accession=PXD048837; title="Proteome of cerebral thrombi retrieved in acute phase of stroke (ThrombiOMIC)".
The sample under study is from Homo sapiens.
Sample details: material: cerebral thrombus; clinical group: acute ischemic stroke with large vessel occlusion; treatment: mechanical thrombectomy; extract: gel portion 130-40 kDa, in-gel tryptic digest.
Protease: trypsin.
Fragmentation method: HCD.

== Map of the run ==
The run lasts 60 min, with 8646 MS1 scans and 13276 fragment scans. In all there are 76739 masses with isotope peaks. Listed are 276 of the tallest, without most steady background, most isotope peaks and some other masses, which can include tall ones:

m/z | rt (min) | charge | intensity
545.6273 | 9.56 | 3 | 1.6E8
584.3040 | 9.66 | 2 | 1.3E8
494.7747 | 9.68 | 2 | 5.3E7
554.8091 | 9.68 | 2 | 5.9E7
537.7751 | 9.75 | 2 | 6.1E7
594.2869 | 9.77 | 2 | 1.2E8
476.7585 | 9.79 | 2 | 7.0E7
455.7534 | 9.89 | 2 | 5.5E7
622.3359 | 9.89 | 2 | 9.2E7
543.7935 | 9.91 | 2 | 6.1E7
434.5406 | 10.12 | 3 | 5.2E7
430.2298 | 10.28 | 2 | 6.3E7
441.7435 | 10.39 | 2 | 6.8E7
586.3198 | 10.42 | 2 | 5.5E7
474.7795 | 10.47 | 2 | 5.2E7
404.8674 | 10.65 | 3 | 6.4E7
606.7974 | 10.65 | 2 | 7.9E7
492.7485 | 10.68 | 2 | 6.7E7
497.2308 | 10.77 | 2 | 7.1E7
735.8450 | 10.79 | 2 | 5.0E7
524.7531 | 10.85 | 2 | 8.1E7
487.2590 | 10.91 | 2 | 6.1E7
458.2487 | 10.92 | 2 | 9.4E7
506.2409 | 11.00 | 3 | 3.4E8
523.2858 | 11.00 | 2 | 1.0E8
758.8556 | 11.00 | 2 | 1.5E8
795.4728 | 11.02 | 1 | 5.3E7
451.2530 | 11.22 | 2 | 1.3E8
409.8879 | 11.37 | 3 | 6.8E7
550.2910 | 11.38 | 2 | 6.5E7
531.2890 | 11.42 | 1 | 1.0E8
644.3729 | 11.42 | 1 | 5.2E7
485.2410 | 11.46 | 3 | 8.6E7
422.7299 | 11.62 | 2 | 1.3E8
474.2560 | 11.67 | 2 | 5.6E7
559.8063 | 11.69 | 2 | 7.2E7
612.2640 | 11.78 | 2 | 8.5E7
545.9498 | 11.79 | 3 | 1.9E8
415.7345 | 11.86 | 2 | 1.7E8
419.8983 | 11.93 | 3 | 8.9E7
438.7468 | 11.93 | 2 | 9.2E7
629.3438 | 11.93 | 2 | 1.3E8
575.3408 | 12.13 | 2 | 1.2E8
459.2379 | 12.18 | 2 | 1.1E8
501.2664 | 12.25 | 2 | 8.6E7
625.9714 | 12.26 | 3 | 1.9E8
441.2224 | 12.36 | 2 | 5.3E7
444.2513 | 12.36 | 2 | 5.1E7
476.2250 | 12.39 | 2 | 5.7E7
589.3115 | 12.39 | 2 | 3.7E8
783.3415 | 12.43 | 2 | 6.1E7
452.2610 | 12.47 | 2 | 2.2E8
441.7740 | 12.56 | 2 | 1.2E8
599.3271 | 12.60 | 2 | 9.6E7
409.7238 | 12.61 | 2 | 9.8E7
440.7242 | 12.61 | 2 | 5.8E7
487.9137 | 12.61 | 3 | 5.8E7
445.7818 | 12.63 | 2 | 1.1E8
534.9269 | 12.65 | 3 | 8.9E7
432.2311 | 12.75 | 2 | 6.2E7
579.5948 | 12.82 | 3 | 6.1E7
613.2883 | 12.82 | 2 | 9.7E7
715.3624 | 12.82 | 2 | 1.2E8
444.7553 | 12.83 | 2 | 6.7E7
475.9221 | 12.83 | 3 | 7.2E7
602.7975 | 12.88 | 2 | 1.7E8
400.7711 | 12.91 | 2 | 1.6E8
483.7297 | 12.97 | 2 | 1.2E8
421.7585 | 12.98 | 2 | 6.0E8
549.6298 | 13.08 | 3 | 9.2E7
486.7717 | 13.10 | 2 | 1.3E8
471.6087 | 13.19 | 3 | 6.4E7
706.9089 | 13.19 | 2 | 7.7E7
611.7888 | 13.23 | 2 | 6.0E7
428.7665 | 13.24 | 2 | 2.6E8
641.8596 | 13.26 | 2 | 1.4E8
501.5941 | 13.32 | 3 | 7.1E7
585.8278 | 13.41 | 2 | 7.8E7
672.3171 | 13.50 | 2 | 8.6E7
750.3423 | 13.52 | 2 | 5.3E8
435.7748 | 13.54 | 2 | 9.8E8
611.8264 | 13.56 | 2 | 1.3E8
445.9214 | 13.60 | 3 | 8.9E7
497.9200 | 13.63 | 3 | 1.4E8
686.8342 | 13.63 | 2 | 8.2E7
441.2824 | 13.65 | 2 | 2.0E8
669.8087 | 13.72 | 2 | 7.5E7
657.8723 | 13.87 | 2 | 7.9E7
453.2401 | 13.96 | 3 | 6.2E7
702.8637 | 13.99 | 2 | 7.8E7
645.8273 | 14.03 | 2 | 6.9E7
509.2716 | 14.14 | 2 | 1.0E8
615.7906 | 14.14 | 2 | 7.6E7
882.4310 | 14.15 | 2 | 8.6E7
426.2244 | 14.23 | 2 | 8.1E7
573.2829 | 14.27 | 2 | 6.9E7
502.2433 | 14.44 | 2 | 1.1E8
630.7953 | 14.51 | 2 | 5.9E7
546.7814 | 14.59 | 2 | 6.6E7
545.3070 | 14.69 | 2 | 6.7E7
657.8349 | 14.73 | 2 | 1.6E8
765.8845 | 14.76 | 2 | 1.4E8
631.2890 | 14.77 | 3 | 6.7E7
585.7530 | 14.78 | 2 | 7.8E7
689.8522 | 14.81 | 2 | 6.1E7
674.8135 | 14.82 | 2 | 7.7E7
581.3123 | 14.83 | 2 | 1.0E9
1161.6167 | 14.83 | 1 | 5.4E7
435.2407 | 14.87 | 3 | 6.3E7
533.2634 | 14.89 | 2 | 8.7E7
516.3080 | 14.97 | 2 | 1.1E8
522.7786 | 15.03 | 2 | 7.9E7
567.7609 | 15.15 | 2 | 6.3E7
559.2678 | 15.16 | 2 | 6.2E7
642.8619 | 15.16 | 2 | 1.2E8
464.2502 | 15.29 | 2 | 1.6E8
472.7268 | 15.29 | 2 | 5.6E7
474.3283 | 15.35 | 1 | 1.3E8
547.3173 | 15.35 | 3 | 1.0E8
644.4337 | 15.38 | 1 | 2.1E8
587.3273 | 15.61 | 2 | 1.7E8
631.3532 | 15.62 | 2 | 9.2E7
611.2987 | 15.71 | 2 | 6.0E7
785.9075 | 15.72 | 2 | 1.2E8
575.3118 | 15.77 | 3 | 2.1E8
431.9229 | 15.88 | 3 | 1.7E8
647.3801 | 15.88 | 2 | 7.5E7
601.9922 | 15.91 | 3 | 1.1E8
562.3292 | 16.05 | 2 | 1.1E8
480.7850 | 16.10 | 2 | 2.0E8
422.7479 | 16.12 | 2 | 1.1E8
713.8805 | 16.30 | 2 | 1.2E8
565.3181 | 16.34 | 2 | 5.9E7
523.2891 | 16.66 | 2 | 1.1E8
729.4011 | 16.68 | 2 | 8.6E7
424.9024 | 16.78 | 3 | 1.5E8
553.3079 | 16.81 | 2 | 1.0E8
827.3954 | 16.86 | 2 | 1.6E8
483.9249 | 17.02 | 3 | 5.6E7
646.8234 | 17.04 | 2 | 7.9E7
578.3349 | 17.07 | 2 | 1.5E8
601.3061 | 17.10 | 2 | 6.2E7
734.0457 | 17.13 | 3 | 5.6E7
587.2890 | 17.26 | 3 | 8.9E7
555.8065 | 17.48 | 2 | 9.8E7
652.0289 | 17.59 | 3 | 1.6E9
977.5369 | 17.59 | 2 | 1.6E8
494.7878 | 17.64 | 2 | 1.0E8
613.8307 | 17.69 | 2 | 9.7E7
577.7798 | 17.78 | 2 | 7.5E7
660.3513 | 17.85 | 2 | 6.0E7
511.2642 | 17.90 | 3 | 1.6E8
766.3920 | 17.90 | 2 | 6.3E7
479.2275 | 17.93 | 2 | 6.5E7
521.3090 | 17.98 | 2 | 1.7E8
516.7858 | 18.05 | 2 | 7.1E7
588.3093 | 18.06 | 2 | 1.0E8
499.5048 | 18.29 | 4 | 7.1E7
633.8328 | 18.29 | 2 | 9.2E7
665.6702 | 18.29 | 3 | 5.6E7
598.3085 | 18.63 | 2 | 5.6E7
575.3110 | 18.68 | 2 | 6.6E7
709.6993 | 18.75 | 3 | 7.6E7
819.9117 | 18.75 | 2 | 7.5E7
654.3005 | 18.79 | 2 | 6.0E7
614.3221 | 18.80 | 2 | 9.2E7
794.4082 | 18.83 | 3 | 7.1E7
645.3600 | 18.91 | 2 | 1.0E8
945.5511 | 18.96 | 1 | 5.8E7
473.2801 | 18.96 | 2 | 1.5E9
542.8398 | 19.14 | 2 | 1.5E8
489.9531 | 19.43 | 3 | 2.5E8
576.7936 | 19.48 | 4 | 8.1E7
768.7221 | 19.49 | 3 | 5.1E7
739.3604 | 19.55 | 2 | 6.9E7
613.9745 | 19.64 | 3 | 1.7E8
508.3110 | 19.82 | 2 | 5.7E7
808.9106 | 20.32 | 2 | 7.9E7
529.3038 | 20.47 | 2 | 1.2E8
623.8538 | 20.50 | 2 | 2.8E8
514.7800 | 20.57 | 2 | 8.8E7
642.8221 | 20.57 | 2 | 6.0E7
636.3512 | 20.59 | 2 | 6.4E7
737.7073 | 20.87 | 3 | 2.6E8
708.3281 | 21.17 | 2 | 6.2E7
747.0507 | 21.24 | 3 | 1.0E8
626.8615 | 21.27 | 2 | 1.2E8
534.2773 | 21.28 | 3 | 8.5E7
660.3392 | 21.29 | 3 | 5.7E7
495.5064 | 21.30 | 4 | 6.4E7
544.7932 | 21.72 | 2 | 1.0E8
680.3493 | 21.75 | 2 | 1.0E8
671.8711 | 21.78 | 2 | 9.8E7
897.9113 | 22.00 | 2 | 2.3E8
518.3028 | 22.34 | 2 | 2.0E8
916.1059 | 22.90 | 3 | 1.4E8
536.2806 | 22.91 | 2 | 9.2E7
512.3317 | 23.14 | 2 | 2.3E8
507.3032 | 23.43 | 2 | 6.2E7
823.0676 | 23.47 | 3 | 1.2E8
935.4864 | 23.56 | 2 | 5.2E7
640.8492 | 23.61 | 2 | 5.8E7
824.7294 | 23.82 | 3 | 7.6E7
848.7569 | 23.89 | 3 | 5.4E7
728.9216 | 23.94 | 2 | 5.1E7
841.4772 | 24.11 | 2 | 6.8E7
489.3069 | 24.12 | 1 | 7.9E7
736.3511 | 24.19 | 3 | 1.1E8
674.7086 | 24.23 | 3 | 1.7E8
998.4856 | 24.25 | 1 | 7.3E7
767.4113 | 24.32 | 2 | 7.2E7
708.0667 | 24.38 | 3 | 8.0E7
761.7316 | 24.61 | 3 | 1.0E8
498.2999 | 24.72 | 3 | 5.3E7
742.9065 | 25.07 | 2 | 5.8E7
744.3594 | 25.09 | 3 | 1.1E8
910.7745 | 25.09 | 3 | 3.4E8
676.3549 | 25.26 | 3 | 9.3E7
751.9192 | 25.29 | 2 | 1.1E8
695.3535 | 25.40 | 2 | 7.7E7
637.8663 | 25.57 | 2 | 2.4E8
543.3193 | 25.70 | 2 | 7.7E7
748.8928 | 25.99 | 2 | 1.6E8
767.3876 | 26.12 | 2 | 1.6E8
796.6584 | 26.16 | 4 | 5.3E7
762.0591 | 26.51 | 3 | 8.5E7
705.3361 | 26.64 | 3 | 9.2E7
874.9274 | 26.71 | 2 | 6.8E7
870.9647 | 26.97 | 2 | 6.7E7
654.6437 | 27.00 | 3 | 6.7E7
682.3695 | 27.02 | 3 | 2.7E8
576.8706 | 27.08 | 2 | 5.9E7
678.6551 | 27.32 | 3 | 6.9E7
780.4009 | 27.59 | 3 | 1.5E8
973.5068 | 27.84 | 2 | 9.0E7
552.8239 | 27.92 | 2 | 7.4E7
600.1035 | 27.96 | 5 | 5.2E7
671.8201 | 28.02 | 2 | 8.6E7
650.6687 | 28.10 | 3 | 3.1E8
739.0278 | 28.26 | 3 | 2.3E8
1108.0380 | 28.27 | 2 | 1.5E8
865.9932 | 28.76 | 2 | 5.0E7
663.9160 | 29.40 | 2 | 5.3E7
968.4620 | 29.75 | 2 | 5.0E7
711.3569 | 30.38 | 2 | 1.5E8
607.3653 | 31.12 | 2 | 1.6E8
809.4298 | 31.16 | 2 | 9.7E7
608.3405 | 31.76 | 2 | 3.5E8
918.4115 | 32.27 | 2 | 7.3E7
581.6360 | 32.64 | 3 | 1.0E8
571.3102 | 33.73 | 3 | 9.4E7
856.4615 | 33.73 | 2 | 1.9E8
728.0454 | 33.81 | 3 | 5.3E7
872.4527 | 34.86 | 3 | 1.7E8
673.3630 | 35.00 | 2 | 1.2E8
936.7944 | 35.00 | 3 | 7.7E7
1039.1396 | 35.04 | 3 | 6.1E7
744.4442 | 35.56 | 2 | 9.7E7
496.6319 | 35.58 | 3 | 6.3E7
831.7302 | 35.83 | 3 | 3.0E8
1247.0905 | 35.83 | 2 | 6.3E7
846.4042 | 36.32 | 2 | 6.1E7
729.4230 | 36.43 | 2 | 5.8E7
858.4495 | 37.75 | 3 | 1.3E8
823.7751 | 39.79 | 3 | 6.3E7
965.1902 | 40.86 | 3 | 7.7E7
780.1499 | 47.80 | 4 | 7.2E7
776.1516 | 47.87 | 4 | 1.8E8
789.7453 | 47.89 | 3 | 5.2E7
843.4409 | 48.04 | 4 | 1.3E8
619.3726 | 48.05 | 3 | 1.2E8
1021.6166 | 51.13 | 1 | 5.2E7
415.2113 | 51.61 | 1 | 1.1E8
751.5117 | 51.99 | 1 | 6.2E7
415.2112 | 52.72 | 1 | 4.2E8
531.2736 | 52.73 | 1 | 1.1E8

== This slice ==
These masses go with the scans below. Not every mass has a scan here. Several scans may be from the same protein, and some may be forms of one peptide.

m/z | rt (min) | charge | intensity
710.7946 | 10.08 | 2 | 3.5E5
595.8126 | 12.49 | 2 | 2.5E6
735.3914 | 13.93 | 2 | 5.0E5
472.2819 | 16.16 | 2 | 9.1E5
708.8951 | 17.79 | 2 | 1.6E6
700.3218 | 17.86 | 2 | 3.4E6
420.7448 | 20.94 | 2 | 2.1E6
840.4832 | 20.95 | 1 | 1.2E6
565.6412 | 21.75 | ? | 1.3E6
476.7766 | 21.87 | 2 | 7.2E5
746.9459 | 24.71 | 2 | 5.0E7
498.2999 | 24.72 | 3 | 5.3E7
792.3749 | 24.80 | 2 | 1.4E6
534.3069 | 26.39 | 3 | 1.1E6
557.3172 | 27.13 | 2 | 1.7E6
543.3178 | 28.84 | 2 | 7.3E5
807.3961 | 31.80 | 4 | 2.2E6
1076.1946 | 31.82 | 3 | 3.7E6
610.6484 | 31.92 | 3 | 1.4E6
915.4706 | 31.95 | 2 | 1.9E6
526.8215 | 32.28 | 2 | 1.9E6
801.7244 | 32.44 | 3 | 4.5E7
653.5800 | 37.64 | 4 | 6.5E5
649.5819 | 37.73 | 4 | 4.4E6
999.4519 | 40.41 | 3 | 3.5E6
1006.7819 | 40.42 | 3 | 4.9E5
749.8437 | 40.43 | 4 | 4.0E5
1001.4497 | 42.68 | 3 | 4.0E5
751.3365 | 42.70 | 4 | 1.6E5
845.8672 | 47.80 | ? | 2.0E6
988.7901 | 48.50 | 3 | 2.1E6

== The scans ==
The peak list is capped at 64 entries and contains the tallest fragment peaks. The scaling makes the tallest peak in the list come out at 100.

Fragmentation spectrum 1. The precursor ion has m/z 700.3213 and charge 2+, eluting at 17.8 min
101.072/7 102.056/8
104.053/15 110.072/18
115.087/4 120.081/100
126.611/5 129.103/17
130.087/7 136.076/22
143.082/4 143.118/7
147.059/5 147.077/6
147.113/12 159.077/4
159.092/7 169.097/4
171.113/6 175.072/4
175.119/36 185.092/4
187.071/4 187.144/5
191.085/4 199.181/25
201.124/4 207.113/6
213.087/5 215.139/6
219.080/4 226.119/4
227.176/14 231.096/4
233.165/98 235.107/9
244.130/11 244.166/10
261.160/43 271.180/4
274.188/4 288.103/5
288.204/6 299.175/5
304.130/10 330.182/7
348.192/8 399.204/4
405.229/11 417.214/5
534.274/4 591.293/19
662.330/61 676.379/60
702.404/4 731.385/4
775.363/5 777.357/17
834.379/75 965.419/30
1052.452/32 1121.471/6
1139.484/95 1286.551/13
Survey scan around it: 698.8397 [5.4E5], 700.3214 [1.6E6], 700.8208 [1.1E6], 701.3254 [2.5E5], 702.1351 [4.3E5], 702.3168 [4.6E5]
Annotated peaks: imm(E) at 102.056; imm(M) at 104.053; imm(F) at 120.081; internal-SS-CO at 147.077; internal-DA-CO at 159.077; internal-SS at 175.072; y1 at 175.119; internal-DA at 187.071; internal-SM-CO at 191.085; internal-FS-CO at 207.113; internal-SM at 219.080; a2 at 233.165; internal-FS at 235.107; b2 at 261.160; y2 at 274.188; b3-H2O at 330.182; b3 at 348.192; y3 at 405.229; b4-H2O at 417.214; y4 at 534.274; y5 at 591.293; y6 at 662.330; y7 at 777.357; y8 at 834.379; y9 at 965.419; y10 at 1052.452; y11-H2O at 1121.471; y11 at 1139.484; y12 at 1286.551
Likeliest peptide: IFSSMGDAGEMVR [99%]
From: Talin-1 (TLN1, Q9Y490) (or a close relative)

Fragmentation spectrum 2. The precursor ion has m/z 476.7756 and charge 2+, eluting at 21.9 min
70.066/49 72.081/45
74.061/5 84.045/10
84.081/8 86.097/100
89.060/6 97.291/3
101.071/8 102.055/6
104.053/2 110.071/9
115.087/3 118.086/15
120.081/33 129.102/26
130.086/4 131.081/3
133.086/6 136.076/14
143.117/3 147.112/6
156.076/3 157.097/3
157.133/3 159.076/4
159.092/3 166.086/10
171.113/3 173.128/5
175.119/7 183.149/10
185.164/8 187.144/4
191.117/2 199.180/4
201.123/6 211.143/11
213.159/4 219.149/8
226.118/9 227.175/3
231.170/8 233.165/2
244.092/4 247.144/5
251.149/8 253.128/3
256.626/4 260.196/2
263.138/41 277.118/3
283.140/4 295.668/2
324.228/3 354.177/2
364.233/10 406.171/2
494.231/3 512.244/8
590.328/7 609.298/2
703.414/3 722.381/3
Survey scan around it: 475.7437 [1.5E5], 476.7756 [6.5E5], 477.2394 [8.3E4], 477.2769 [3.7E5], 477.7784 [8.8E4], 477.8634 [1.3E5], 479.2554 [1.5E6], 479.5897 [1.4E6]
Annotated peaks: imm(P) at 70.066; imm(V) at 72.081; imm(Q-NH3) at 84.045; imm(L/I) at 86.097; imm(Q) at 101.071; y1 at 118.086; a2 at 131.081; b2 at 159.076; internal-PL-CO at 183.149; internal-LL-CO at 199.180; internal-PL at 211.143; y2-H2O at 213.159; internal-PQ at 226.118; internal-LL at 227.175; y2 at 231.170; internal-GPQ at 283.140; internal-PLL at 324.228; internal-AGPQ at 354.177; b6-H2O at 494.231; b6 at 512.244; b7 at 609.298; b8 at 722.381
Likeliest peptide: ASAGPQPLLV [60%]; or anything else [40%]
From: Talin-1 (TLN1, Q9Y490), if the peptide is right

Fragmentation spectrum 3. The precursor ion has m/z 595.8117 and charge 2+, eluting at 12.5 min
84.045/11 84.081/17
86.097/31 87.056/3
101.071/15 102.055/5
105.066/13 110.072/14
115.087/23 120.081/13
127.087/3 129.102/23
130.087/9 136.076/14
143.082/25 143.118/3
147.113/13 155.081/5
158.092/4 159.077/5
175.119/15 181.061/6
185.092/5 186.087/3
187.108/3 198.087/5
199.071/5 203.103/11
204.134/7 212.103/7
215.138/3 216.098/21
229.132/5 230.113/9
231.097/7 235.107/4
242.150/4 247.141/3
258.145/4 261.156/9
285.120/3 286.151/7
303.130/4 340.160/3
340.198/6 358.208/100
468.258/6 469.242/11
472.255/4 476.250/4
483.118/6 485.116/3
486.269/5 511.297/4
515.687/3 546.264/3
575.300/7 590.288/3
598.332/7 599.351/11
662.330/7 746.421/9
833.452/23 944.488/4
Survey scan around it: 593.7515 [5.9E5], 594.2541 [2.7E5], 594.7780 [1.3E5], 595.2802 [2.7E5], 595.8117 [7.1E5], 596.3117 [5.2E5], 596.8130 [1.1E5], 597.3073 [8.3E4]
Annotated peaks: imm(Q-NH3) at 84.045; imm(K-NH3) at 84.081; imm(L/I) at 86.097; imm(Q) at 101.071; a2 at 115.087; imm(F) at 120.081; internal-PG-CO at 127.087; y1-H2O at 129.102; y1-NH3 at 130.087; b2 at 143.082; y1 at 147.113; internal-PG at 155.081; internal-AS at 159.077; y2-NH3 at 187.108; internal-SQ-H2O at 198.087; y2 at 204.134; b3-H2O at 212.103; internal-SQ at 216.098; b3 at 230.113; internal-SF at 235.107; internal-LQ at 242.150; y3 at 261.156; internal-SQS-H2O at 285.120; internal-SQS at 303.130; b4-H2O at 340.160; y4-H2O at 340.198; y4 at 358.208; y5-NH3 at 469.242; y9-H2O++ at 472.255; internal-QSFL at 476.250; y5 at 486.269; y6 at 599.351; y7 at 746.421; y8 at 833.452; y9-NH3 at 944.488
Likeliest peptide: AASQSFLQPGGK [99%]
From: Talin-1 (TLN1, Q9Y490)

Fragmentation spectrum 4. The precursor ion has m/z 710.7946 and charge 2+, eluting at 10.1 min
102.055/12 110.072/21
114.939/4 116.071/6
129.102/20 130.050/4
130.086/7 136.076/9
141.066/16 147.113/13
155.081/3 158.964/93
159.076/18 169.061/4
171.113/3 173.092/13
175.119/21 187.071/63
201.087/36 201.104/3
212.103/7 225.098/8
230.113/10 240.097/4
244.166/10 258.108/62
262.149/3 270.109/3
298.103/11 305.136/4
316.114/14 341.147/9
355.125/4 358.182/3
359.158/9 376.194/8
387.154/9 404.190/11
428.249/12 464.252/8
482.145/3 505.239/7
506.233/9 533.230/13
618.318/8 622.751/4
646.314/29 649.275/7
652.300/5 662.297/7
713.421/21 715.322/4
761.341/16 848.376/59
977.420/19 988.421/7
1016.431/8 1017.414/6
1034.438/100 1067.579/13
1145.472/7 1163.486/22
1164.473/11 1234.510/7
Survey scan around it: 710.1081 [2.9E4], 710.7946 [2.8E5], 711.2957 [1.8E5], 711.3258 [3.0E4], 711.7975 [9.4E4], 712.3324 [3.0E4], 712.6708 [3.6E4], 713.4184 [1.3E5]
Annotated peaks: none
Likeliest peptide: unknown

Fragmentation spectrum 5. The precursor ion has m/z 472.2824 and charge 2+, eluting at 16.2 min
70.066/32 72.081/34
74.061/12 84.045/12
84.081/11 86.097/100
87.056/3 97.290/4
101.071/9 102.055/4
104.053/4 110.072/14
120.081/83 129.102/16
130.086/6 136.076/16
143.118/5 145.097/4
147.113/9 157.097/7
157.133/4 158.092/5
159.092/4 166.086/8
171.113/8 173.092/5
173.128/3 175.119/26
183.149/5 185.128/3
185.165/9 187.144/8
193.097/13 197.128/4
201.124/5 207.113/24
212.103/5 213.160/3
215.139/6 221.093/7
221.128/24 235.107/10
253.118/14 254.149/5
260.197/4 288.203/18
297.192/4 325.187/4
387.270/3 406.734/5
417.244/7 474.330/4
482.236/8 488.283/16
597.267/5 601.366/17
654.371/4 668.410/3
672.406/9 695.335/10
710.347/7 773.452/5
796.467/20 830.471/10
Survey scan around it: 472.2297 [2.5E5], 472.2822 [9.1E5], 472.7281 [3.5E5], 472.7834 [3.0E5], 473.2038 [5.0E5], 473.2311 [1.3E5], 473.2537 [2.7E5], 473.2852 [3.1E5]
Annotated peaks: imm(T) at 74.061; imm(E-H2O) at 84.045; imm(L/I) at 86.097; imm(E) at 102.055; a2 at 143.118; y1-NH3 at 158.092; b2 at 171.113; y1 at 175.119; b3-H2O at 254.149; y2 at 288.203; b4-H2O at 325.187; y8-H2O++ at 406.734; y3 at 417.244; y4 at 488.283; y5 at 601.366; y6 at 672.406; y7 at 773.452; y8 at 830.471
Likeliest peptide: LGTALAELR [99%]
From: Talin-1 (TLN1, Q9Y490)

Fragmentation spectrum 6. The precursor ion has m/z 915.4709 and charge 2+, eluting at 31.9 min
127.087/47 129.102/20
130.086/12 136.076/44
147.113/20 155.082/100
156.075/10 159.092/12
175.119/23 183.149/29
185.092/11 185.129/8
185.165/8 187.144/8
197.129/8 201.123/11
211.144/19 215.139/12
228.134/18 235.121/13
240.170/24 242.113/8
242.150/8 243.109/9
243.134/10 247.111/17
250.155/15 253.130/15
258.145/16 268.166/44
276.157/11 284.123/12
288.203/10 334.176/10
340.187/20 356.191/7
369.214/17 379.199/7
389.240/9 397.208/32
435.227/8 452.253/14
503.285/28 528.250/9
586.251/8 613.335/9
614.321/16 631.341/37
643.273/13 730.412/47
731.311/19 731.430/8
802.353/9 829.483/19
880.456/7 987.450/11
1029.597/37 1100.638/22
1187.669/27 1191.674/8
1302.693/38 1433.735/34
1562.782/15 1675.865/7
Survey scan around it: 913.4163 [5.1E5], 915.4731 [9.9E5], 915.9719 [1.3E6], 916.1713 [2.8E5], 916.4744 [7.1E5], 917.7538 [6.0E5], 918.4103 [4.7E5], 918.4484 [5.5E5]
Annotated peaks: a2 at 127.087; y1-H2O at 129.102; y1-NH3 at 130.086; y1 at 147.113; b2 at 155.082; internal-PL-CO at 183.149; internal-AL at 185.129; internal-LS at 201.123; internal-PL at 211.144; internal-LE-CO at 215.139; internal-VQ at 228.134; a3 at 240.170; internal-QN at 243.109; internal-LE at 243.134; b3-H2O at 250.155; y2-H2O at 258.145; b3 at 268.166; y2 at 276.157; internal-PLE at 340.187; internal-QNL at 356.191; a4 at 369.214; b4-H2O at 379.199; y3 at 389.240; b4 at 397.208; y4 at 503.285; b5 at 528.250; y5-H2O at 613.335; y5-NH3 at 614.321; y5 at 631.341; b6 at 643.273; y6 at 730.412; y7 at 829.483; y9 at 1029.597; y10 at 1100.638; y11 at 1187.669; y12 at 1302.693; y13 at 1433.735; y14 at 1562.782; y15 at 1675.865
Likeliest peptide: GPLEMDSALSVVQNLEK [99%]
From: Talin-1 (TLN1, Q9Y490)

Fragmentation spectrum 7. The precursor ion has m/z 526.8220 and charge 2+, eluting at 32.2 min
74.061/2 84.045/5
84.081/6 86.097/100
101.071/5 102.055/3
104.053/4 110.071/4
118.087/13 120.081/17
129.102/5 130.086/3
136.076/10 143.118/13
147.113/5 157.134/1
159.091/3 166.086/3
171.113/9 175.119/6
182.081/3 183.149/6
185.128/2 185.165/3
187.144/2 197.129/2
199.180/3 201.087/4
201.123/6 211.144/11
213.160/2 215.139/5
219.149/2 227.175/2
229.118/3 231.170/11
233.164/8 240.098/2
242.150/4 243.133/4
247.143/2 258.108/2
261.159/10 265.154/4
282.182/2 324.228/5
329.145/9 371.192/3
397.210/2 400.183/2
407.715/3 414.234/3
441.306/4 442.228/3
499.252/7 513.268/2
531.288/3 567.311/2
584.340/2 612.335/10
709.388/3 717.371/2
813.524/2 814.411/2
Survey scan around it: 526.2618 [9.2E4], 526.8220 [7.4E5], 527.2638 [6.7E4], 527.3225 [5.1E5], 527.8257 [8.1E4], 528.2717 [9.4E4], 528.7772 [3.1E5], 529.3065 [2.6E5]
Annotated peaks: imm(E-H2O) at 84.045; imm(L/I) at 86.097; imm(Q) at 101.071; imm(E) at 102.055; y1 at 118.087; a2 at 143.118; b2 at 171.113; internal-IP-CO at 183.149; internal-LL-CO at 199.180; internal-AE at 201.087; internal-IP at 211.144; y2-H2O at 213.160; internal-LL at 227.175; y2 at 231.170; internal-EQ-H2O at 240.098; b3 at 242.150; internal-EQ at 258.108; internal-IPL at 324.228; internal-AEQ at 329.145; b4 at 371.192; y4 at 441.306; internal-AEQI at 442.228; b5 at 499.252; a6 at 584.340; b6 at 612.335; b7 at 709.388
Likeliest peptide: AVAEQIPLLV [99%]
From: Talin-1 (TLN1, Q9Y490)

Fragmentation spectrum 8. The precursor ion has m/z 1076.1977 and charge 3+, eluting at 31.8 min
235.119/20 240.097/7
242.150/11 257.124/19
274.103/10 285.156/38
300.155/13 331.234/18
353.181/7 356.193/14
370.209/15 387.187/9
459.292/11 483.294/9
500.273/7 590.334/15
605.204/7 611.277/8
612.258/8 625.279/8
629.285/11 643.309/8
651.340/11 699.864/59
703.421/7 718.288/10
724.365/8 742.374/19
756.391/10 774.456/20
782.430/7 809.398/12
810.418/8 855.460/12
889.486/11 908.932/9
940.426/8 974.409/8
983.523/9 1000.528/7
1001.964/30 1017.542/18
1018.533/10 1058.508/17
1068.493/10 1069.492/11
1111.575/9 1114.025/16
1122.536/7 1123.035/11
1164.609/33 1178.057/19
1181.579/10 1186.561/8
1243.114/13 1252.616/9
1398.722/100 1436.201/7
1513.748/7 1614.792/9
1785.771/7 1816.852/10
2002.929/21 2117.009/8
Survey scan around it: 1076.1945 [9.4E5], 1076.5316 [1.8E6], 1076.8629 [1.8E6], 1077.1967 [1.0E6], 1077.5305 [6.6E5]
Annotated peaks: internal-PH at 235.119; internal-LQ at 242.150; internal-QQ at 257.124; internal-SGE at 274.103; b3 at 285.156; internal-GEL at 300.155; y3 at 331.234; b4 at 356.193; internal-LQQ at 370.209; internal-SGEL at 387.187; y4 at 459.292; internal-LLQQ at 483.294; y9-H2O++ at 500.273; y5 at 590.334; b7-H2O at 611.277; b7-NH3 at 612.258; internal-PHFQD at 625.279; b7 at 629.285; y11++ at 651.340; y12++ at 699.864; y6 at 703.421; b8-H2O at 724.365; b8 at 742.374; y7 at 774.456; b9 at 855.460; y8 at 889.486; y16++ at 908.932; b10 at 983.523; y18++ at 1001.964; y9 at 1017.542; y19++ at 1058.508; b11 at 1111.575; y20-NH3++ at 1114.025; y20++ at 1122.536; y20++ M+1 at 1123.035; y10 at 1164.609; y21-NH3++ at 1178.057; y21++ at 1186.561; y22++ at 1243.114; y12 at 1398.722; y26++ at 1436.201; y13 at 1513.748; y14 at 1614.792; y16 at 1816.852; y18 at 2002.929
Likeliest peptide: VGQASGELLQQIGESDTDPHFQDALMQLAK [99%]
From: Talin-1 (TLN1, Q9Y490)

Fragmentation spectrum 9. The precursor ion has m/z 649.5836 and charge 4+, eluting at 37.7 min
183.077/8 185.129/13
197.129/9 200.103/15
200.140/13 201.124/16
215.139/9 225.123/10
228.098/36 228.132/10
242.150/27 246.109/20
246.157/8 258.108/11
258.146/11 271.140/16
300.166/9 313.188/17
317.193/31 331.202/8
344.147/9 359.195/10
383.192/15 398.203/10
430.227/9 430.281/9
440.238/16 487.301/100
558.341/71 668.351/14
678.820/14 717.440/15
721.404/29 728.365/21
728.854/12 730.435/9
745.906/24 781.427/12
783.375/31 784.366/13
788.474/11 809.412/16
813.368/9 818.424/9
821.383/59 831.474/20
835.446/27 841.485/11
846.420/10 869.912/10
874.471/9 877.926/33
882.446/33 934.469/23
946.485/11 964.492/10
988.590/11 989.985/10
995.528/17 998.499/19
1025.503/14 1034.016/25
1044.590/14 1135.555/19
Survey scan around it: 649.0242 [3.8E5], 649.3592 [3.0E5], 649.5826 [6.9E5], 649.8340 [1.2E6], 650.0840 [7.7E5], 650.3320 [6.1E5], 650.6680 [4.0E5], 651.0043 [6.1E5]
Annotated peaks: none
Likeliest peptide: no peptide assigned

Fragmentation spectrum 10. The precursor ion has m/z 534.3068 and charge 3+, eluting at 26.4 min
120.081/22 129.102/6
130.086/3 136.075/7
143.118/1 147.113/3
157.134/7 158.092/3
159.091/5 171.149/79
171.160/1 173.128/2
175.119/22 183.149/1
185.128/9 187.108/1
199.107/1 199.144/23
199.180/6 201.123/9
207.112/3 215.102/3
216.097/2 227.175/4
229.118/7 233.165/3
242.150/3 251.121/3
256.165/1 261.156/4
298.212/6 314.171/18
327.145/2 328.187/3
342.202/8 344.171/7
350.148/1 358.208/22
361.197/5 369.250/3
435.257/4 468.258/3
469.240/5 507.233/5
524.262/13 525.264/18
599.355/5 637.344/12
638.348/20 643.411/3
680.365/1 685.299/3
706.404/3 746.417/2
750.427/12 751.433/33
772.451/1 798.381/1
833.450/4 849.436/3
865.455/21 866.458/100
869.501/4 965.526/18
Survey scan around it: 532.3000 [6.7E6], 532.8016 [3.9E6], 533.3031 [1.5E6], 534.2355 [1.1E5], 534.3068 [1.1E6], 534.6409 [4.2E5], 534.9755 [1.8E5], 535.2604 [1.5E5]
Against scan 3, the neutral mass is about 410.29 Da heavier. Recurring here: that scan's y1, y3, y4, y6, y7 and y8.
Annotated peaks: imm(F) at 120.081; y1-H2O at 129.102; y1-NH3 at 130.086; y1 at 147.113; a2 at 157.134; b2 at 185.128; y2-NH3 at 187.108; internal-IAA at 256.165; y3 at 261.156; b3 at 298.212; y4 at 358.208; internal-ALIA at 369.250; y5-NH3 at 469.240; y6 at 599.355; y7 at 746.417; b8-NH3 at 751.433; y8 at 833.450
Likeliest peptide: LALIAASQSFLQPGGK [99%]
From: Talin-1 (TLN1, Q9Y490)

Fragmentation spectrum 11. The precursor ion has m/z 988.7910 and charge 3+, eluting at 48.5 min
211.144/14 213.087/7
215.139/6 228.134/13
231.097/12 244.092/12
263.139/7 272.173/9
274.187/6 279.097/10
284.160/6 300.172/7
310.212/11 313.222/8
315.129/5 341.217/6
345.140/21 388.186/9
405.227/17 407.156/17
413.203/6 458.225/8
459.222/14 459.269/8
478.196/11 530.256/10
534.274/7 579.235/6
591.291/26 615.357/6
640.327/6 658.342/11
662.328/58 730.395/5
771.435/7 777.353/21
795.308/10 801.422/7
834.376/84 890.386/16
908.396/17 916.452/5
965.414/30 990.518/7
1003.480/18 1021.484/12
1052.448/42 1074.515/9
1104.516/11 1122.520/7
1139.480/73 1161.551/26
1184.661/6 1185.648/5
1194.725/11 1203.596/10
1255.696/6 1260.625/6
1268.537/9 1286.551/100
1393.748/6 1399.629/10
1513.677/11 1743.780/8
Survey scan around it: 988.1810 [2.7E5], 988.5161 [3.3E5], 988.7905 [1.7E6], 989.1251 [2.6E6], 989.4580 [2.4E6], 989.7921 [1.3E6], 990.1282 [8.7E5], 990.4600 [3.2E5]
Compared with scan 1, the neutral mass is about 1564.72 Da heavier. Shared peaks include scan 1's y5, y6, y7, y8, y9, y10, y11 and y12.
Annotated peaks: internal-TE-H2O at 213.087; internal-TI at 215.139; internal-NI at 228.134; internal-TE at 231.097; internal-DQ at 244.092; y2 at 274.187; b2 at 279.097; internal-DQA at 315.129; internal-TEN at 345.140; y3 at 405.227; b3 at 407.156; internal-TENI at 458.225; b4 at 478.196; y4 at 534.274; b5 at 579.235; y5 at 591.291; y6 at 662.328; y7 at 777.353; b7 at 795.308; y8 at 834.376; b8-H2O at 890.386; b8 at 908.396; y9 at 965.414; b9-H2O at 1003.480; b9 at 1021.484; y10 at 1052.448; b10-H2O at 1104.516; b10 at 1122.520; y11 at 1139.480; b11-H2O at 1203.596; y12-H2O at 1268.537; y12 at 1286.551; y13 at 1399.629; y14 at 1513.677; y16 at 1743.780
Likeliest peptide: YDQATDTILTVTENIFSSMGDAGEMVR [99%]
From: Talin-1 (TLN1, Q9Y490)

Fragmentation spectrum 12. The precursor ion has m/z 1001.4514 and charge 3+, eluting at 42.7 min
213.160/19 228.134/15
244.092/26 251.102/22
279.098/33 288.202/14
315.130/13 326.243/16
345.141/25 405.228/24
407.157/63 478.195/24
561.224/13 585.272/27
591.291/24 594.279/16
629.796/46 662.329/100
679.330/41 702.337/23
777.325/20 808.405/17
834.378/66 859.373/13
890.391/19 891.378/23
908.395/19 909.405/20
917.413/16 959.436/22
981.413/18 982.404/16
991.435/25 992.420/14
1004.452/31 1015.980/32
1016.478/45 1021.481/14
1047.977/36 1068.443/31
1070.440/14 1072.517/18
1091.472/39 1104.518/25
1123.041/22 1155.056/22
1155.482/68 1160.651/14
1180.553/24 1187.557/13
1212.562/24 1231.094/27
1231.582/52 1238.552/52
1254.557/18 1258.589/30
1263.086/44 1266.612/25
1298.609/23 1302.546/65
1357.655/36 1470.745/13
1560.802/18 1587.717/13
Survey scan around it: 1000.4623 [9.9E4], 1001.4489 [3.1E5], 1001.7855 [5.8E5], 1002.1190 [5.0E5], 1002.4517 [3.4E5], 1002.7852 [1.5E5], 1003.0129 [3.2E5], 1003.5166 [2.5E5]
Relative to scan 11, this peptide measures about 37.98 Da heavier. Shared peaks include scan 11's b3, b4, b8, b9, y3, y5, y6 and y8.
Annotated peaks: internal-NI at 228.134; internal-DQ at 244.092; a2 at 251.102; b2 at 279.098; internal-DQA at 315.130; y3 at 405.228; b3 at 407.157; b4 at 478.195; y5 at 591.291; y6 at 662.329; y8 at 834.378; y16-CH4SO++ at 859.373; b8-H2O at 890.391; y16++ at 891.378; b8 at 908.395; b8 M+1 at 909.405; y9-CH4SO at 917.413; y18-CH4SO++ at 959.436; y9 at 981.413; y18++ at 991.435; b9-NH3 at 1004.452; y19-CH4SO++ at 1015.980; y19-CH4SO++ M+1 at 1016.478; b9 at 1021.481; y19++ at 1047.977; y10 at 1068.443; y20-CH4SO++ at 1072.517; y20++ at 1104.518; y11 at 1155.482; y22-CH4SO++ at 1180.553; y22++ at 1212.562; y12-CH4SO at 1238.552; y23-NH3++ at 1254.557; y23++ at 1263.086; y24++ at 1298.609; y12 at 1302.546; b14 at 1587.717
Likeliest peptide: YDQATDTILTVTENIFSSM[Oxidation]GDAGEMVR with a sodium ion in place of a proton (+21.982 Da); the site is not settled [90%]
From: Talin-1 (TLN1, Q9Y490)

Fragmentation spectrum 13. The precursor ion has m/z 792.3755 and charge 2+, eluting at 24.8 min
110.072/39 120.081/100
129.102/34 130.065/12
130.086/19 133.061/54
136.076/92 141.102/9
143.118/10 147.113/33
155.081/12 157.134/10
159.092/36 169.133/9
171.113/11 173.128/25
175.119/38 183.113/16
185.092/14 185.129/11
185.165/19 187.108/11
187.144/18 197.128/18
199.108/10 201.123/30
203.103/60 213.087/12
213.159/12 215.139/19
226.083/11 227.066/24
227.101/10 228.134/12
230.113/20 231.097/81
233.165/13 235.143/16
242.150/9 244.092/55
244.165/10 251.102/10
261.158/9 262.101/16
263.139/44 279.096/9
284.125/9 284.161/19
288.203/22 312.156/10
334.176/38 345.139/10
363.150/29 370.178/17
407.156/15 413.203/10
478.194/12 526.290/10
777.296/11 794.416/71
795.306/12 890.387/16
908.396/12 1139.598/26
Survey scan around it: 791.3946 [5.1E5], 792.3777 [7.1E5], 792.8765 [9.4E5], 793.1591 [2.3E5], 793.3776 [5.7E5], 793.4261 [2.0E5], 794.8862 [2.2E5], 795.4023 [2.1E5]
Compared with scan 11, this peptide measures about 1380.61 Da lighter. The peaks in common include that scan's b2, b3, b4, b7 and b8. Shifted by that mass: scan 11's y14 to 133.061 (y1 here).
Annotated peaks: y1 at 133.061; imm(Y) at 136.076; y2-H2O at 244.092; a2 at 251.102; y2 at 262.101; b2 at 279.096; y3-H2O at 345.139; y3 at 363.150; b3 at 407.156; b4 at 478.194; b7-H2O at 777.296; b7 at 795.306; b8-H2O at 890.387; b8 at 908.396
Likeliest peptide: YDQATDTILTVTEN [99%]
From: Talin-1 (TLN1, Q9Y490)

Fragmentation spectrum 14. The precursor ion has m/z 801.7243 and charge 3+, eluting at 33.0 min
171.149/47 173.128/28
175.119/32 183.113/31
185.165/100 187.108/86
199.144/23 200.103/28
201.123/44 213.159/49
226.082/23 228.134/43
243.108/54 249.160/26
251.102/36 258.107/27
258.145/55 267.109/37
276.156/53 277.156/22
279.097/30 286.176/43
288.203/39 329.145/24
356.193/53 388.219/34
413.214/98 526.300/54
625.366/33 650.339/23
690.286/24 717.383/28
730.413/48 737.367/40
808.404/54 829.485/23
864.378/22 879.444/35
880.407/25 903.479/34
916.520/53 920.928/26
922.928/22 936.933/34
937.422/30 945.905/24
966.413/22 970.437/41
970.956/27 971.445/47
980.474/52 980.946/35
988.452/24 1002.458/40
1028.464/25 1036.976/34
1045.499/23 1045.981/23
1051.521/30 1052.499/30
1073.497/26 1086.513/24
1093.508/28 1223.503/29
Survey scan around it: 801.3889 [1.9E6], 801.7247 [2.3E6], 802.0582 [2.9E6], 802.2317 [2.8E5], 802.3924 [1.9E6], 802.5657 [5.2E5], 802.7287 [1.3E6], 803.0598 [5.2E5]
Compared with scan 6, this peptide measures about 573.22 Da heavier. The peaks in common include that scan's y2, y6 and y7. Moved by the same mass: that scan's b4 to 970.437 (b9 here).
Annotated peaks: b2 at 200.103; y2-H2O at 258.145; y2 at 276.156; b3 at 329.145; y6 at 730.413; y7 at 829.485; y8 at 916.520; b9 at 970.437; b9 M+1 at 971.445; y20-H2O++ at 1093.508
Likeliest peptide: AQEAC[Propionamide]GPLEMDSALSVVQNLEK [90%]
From: Talin-1 (TLN1, Q9Y490)

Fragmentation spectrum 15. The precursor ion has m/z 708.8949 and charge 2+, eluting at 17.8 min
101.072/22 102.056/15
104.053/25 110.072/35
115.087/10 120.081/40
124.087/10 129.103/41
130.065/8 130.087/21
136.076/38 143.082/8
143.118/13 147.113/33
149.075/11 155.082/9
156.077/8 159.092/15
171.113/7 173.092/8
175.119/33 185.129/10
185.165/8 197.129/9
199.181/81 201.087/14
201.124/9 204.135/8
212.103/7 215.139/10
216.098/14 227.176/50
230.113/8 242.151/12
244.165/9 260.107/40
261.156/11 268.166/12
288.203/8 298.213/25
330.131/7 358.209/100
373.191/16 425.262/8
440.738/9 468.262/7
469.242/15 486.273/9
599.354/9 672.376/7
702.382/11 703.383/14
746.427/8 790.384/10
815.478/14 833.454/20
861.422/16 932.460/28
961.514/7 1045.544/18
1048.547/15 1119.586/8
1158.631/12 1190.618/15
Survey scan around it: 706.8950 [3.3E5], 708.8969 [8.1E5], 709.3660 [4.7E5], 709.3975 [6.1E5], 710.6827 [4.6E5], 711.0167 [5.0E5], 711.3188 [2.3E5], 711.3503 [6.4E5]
Against scan 10, the neutral mass is about 184.12 Da lighter. The peaks in common include that scan's y1, y3, y4, y6, y7 and y8.
Annotated peaks: imm(Q) at 101.072; internal-AA-CO at 115.087; imm(F) at 120.081; y1-H2O at 129.103; y1-NH3 at 130.087; internal-AA at 143.082; y1 at 147.113; internal-PG at 155.082; internal-IA at 185.129; a2 at 199.181; y2 at 204.135; internal-PGG at 212.103; internal-SQ at 216.098; b2 at 227.176; internal-AAS at 230.113; internal-LQ at 242.151; y3 at 261.156; b3 at 298.213; y4 at 358.209; y5-NH3 at 469.242; y5 at 486.273; y6 at 599.354; y7 at 746.427; y8 at 833.454; y9 at 961.514; y10 at 1048.547; y11 at 1119.586; y12 at 1190.618
Likeliest peptide: LIAASQSFLQPGGK [99%]
From: Talin-1 (TLN1, Q9Y490)

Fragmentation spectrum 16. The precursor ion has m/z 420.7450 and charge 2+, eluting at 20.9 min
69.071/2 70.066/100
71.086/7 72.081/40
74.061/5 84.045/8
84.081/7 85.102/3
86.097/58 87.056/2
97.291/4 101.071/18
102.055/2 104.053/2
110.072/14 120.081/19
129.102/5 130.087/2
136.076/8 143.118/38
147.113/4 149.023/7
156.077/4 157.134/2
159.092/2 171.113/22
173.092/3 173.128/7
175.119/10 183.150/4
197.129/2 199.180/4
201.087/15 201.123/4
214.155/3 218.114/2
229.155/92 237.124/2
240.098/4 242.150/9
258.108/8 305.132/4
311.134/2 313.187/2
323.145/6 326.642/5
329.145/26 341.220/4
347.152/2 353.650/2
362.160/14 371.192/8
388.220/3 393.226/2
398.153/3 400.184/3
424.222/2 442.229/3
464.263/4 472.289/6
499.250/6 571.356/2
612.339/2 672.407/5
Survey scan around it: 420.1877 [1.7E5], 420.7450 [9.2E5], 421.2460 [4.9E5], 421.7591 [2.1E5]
Relative to scan 7, the neutral mass is about 212.15 Da lighter. Shared peaks include scan 7's b2, b3, b4, b5 and b6. Moved by the same mass: that scan's y4 to 229.155 (y2 here).
Annotated peaks: imm(P) at 70.066; imm(V) at 72.081; imm(E-H2O) at 84.045; imm(L/I) at 86.097; imm(Q) at 101.071; imm(E) at 102.055; a2 at 143.118; b2 at 171.113; internal-AE-CO at 173.092; internal-AE at 201.087; a3 at 214.155; y2 at 229.155; internal-EQ-H2O at 240.098; b3 at 242.150; internal-EQ at 258.108; internal-AEQ-H2O at 311.134; internal-AEQ at 329.145; b4 at 371.192; internal-AEQI at 442.229; b5 at 499.250; b6 at 612.339
Likeliest peptide: AVAEQIPL [90%]
From: Talin-1 (TLN1, Q9Y490)

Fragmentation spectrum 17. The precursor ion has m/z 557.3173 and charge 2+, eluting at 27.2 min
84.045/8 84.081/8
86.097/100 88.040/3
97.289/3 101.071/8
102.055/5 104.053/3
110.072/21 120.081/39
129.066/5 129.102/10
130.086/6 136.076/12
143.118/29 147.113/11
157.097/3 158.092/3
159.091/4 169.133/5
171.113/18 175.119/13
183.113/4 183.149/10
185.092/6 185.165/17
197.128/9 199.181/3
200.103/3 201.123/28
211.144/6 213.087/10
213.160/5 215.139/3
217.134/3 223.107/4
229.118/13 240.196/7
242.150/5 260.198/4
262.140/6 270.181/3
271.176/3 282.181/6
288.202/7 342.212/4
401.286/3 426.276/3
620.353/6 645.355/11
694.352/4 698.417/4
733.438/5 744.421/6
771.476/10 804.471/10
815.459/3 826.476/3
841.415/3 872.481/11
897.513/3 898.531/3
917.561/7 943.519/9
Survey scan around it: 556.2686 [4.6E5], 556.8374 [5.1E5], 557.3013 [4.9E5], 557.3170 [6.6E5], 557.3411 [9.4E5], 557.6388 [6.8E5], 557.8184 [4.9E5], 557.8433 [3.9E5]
Annotated peaks: imm(E-H2O) at 84.045; imm(L/I) at 86.097; imm(E) at 102.055; a2 at 143.118; y1-NH3 at 158.092; b2 at 171.113; y1 at 175.119; internal-AGA at 200.103; b3 at 242.150; y2-NH3 at 271.176; y2 at 288.202; y3 at 401.286; y5 at 645.355; y6 at 744.421; y7 at 815.459; y8 at 872.481; y9 at 943.519
Likeliest peptide: GLAGAVS[Formyl]ELLR [90%]
From: Talin-1 (TLN1, Q9Y490)

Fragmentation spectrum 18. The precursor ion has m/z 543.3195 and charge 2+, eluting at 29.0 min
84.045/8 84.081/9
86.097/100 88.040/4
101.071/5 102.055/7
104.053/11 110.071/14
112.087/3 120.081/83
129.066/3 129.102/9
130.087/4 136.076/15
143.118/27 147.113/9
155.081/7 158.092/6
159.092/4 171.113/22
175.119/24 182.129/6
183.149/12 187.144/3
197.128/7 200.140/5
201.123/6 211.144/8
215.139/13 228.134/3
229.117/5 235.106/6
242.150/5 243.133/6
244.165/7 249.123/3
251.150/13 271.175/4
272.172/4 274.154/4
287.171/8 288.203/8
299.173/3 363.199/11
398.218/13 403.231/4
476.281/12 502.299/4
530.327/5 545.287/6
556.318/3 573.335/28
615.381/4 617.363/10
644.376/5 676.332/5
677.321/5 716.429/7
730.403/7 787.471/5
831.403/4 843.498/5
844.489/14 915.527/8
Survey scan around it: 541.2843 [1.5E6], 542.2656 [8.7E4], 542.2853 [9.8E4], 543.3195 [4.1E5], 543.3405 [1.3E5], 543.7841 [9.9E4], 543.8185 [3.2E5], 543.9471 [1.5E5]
Compared with scan 17, this peptide measures about 28.00 Da lighter. Shared peaks include scan 17's b2, b3, y1 and y2. Shifted by that mass: scan 17's y5 to 617.363, y6 to 716.429, y7 to 787.471, y8 to 844.489, y9 to 915.527.
Annotated peaks: imm(E-H2O) at 84.045; imm(L/I) at 86.097; imm(E) at 102.055; imm(R-NH3) at 112.087; a2 at 143.118; y1-NH3 at 158.092; b2 at 171.113; y1 at 175.119; internal-GAV at 228.134; b3 at 242.150; y2-NH3 at 271.175; y2 at 288.203; b4 at 299.173; y4 at 530.327; y5 at 617.363; y6 at 716.429; y7 at 787.471; y8 at 844.489; y9 at 915.527
Likeliest peptide: GLAGAVSELLR [99%]
From: Talin-1 (TLN1, Q9Y490)

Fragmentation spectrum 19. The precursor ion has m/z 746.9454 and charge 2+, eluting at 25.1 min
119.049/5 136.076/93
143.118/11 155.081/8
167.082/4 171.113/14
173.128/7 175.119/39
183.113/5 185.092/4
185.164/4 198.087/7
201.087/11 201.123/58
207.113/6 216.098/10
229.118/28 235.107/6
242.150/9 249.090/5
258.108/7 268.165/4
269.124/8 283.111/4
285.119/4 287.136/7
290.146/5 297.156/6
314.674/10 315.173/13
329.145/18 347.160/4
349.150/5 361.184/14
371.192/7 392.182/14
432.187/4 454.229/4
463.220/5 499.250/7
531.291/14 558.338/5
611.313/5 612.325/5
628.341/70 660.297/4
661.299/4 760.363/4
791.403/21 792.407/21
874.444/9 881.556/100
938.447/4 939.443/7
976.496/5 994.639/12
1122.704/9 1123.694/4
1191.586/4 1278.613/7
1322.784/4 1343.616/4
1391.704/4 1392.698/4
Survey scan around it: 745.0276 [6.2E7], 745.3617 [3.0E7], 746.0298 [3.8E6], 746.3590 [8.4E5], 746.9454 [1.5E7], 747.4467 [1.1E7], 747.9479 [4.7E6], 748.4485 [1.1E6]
Compared with scan 7, this peptide measures about 440.25 Da heavier. The peaks in common include that scan's b2, b3, b4 and b5. Moved by the same mass: that scan's y1 to 558.338 (y5 here), y4 to 881.556 (y8 here).
Annotated peaks: a2 at 143.118; b2 at 171.113; y1 at 175.119; b3 at 242.150; internal-AEQ at 329.145; b4 at 371.192; b5 at 499.250; y5 at 558.338; y8 at 881.556; y9 at 994.639; y10 at 1122.704; y12 at 1322.784
Likeliest peptide: AVAEQIPLLVQGVR [99%]
From: Talin-1 (TLN1, Q9Y490)

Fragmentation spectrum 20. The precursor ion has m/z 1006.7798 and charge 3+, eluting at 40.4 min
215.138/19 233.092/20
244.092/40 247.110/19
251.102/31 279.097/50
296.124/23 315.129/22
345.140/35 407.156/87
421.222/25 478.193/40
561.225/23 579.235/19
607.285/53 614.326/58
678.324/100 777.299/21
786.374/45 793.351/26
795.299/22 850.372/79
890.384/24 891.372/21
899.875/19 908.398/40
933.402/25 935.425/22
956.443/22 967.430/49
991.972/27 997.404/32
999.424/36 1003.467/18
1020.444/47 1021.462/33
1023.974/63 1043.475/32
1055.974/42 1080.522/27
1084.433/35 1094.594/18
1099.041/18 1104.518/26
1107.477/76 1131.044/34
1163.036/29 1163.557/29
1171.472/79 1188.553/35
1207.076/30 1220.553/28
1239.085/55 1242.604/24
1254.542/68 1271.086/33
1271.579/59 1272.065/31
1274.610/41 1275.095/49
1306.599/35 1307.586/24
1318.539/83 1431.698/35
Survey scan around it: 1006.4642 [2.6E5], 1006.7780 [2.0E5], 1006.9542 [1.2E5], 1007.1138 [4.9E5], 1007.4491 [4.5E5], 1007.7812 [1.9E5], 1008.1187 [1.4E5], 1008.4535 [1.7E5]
Annotated peaks: internal-GDA at 244.092; a2 at 251.102; b2 at 279.097; internal-DQA at 315.129; b3 at 407.156; y3 at 421.222; b4 at 478.193; b5-H2O at 561.225; b5 at 579.235; y5 at 607.285; y6-CH4SO at 614.326; y6 at 678.324; b7-H2O at 777.299; y8-CH4SO at 786.374; y7 at 793.351; y8 at 850.372; b8-H2O at 890.384; b8-NH3 at 891.372; b8 at 908.398; y18++ at 999.424; b9-H2O at 1003.467; y19++ at 1055.974; b10-H2O at 1104.518; y21++ at 1163.036; y22++ at 1220.553; y24++ at 1306.599
Likeliest peptide: YDQATDTILTVTENIFSSMGDAGEM[Oxidation]VR plus a potassium ion in place of a proton (+37.956 Da), site not determined [40%]; or anything else [60%]
From: Talin-1 (TLN1, Q9Y490), if the peptide is right

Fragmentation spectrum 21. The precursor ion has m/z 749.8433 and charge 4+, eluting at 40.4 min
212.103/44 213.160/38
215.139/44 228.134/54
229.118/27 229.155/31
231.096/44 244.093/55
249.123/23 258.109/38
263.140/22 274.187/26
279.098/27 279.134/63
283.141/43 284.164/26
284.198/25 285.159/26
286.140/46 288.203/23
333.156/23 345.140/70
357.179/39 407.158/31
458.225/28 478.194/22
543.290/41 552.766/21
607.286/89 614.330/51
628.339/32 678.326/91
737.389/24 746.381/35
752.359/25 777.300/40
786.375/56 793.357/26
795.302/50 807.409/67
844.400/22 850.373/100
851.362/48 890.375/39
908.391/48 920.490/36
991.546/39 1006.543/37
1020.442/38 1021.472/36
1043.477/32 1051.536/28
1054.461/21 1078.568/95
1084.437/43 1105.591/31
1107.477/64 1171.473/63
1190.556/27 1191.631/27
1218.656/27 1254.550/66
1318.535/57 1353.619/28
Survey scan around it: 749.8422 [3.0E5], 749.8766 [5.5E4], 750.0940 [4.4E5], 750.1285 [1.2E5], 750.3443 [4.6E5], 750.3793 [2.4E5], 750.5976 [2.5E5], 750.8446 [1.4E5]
Compared with scan 12, this peptide measures about 5.99 Da lighter. Shared peaks include scan 12's b2, b3, b4, b8 and b9.
Annotated peaks: internal-GDA at 244.093; internal-AGE at 258.109; y2 at 274.187; b2 at 279.098; internal-TEN at 345.140; internal-ENI at 357.179; b3 at 407.158; internal-TENI at 458.225; b4 at 478.194; y5-CH4SO at 543.290; y5 at 607.286; y6-CH4SO at 614.330; y6 at 678.326; b7-H2O at 777.300; y8-CH4SO at 786.375; y7 at 793.357; b7 at 795.302; y8 at 850.373; b8-H2O at 890.375; b8 at 908.391; y10-CH4SO at 1020.442; b9 at 1021.472; y10 at 1084.437; y11-CH4SO at 1107.477; y11 at 1171.473; y12 at 1318.535
Likeliest peptide: YDQATDTILTVTENIFSSM[Oxidation]GDAGEM[Oxidation]VR [99%]
From: Talin-1 (TLN1, Q9Y490)

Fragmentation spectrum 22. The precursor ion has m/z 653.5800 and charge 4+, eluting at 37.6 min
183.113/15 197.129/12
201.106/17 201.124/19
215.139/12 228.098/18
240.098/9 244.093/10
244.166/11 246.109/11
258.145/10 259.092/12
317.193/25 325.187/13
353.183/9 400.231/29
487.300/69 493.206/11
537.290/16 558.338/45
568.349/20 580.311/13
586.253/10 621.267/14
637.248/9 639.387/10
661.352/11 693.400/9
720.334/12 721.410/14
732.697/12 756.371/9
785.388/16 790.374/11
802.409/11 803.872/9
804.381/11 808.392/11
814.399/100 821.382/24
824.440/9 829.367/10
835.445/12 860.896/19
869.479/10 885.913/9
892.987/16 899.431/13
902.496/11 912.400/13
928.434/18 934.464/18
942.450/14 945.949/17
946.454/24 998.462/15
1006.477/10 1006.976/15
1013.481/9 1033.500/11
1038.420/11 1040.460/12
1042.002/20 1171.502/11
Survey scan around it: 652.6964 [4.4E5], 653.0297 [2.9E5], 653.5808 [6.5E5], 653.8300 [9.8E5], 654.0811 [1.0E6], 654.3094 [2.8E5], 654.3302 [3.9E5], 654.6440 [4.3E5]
Annotated peaks: internal-SSA-H2O at 228.098; internal-SSA at 246.109; b3 at 258.145; y3 at 317.193; y5 at 487.300; y6 at 558.338; y7 at 721.410; b9-NH3 at 824.440; y16++ at 829.367; y8 at 835.445; y17++ at 885.913; y18++ at 942.450; y19++ at 1006.477; y19++ M+1 at 1006.976; y20-NH3++ at 1033.500; y20++ at 1042.002
Likeliest peptide: AVSSAIAQLLGEVAQGNENYAGIAAR + a potassium ion in place of a proton (+37.956 Da) (site open) [40%]; or anything else [60%]
From: Talin-1 (TLN1, Q9Y490), if the peptide is right

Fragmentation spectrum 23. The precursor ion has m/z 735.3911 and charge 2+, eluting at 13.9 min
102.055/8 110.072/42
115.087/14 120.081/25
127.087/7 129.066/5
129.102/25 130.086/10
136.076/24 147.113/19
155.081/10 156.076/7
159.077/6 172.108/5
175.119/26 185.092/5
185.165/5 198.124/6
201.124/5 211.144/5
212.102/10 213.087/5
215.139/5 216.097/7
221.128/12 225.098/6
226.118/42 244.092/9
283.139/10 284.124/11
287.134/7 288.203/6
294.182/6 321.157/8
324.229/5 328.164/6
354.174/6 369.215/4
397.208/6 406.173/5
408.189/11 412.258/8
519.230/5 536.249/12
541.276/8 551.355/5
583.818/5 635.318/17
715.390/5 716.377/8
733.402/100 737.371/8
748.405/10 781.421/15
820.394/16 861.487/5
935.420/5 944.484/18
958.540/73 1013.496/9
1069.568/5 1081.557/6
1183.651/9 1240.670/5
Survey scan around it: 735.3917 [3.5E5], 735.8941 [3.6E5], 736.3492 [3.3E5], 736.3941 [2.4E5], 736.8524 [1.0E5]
Annotated peaks: y1-H2O at 129.102; y1-NH3 at 130.086; y1 at 147.113; b2 at 159.077; b3-H2O at 212.102; internal-SAG at 216.097; internal-AGP at 226.118; internal-GPQ at 283.139; b4 at 287.134; y2 at 321.157; internal-PLL at 324.229; internal-AGPQ at 354.174; y3 at 408.189; y4 at 536.249; internal-PLLVQ at 551.355; y10-NH3++ at 583.818; y5 at 635.318; y6 at 748.405; y7 at 861.487; y8 at 958.540; y9-NH3 at 1069.568; y10 at 1183.651; y11 at 1240.670
Likeliest peptide: ASAGPQPLLVQSC[Propionamide]K [99%]
From: Talin-1 (TLN1, Q9Y490)

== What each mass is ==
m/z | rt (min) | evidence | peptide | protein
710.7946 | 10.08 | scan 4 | unassigned | -
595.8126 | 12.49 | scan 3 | AASQSFLQPGGK | TLN1
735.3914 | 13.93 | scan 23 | ASAGPQPLLVQSC[Propionamide]K | TLN1
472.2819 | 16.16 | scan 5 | LGTALAELR | TLN1
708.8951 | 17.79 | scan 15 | LIAASQSFLQPGGK | TLN1
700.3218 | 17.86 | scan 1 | IFSSMGDAGEMVR | TLN1 (or a close relative)
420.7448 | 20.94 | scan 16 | AVAEQIPL | TLN1
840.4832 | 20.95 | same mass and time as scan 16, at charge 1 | AVAEQIPL | TLN1
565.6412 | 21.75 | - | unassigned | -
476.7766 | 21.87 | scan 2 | ASAGPQPLLV (uncertain) | TLN1, if the peptide is right
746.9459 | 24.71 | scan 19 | AVAEQIPLLVQGVR | TLN1
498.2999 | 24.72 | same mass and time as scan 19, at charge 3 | AVAEQIPLLVQGVR | TLN1
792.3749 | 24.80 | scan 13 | YDQATDTILTVTEN | TLN1
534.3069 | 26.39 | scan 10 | LALIAASQSFLQPGGK | TLN1
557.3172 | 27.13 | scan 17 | GLAGAVS[Formyl]ELLR | TLN1
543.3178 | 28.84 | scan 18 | GLAGAVSELLR | TLN1
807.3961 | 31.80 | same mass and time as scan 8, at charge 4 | VGQASGELLQQIGESDTDPHFQDALMQLAK | TLN1
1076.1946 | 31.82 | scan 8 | VGQASGELLQQIGESDTDPHFQDALMQLAK | TLN1
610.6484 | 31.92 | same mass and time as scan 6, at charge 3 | GPLEMDSALSVVQNLEK | TLN1
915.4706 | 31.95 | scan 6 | GPLEMDSALSVVQNLEK | TLN1
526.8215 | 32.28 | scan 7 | AVAEQIPLLV | TLN1
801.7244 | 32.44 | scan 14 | AQEAC[Propionamide]GPLEMDSALSVVQNLEK | TLN1
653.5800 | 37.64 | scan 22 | AVSSAIAQLLGEVAQGNENYAGIAAR and a potassium ion in place of a proton (+37.956 Da), position not fixed by the fragments (only a guess) | TLN1, if the peptide is right
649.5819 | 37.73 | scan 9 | unassigned | -
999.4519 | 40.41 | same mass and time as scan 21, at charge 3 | YDQATDTILTVTENIFSSM[Oxidation]GDAGEM[Oxidation]VR | TLN1
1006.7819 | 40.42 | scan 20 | YDQATDTILTVTENIFSSMGDAGEM[Oxidation]VR, carrying a potassium ion in place of a proton (+37.956 Da) at an undetermined site (only a guess) | TLN1, if the peptide is right
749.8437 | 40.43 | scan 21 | YDQATDTILTVTENIFSSM[Oxidation]GDAGEM[Oxidation]VR | TLN1
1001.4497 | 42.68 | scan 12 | YDQATDTILTVTENIFSSM[Oxidation]GDAGEMVR, carrying a sodium ion in place of a proton (+21.982 Da) at an undetermined site | TLN1
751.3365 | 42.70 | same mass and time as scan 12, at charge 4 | YDQATDTILTVTENIFSSM[Oxidation]GDAGEMVR, carrying a sodium ion in place of a proton (+21.982 Da) at an undetermined site | TLN1
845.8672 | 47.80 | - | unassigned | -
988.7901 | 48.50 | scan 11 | YDQATDTILTVTENIFSSMGDAGEMVR | TLN1

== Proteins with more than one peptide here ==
- Scans 1, 3, 5, 6, 7, 8, 10, 11, 12, 13, 14, 15, 16, 17, 18, 19, 21 and 23: 15 peptides of Talin-1 (TLN1, Q9Y490). These scans cover residues 614-624, 644-673, 798-824, 944-971, 984-999, 1027-1035 and 1041-1062 of its 2541 residues. 1 of the peptides could also come from a close relative. Scans 2, 20 and 22 may belong here too.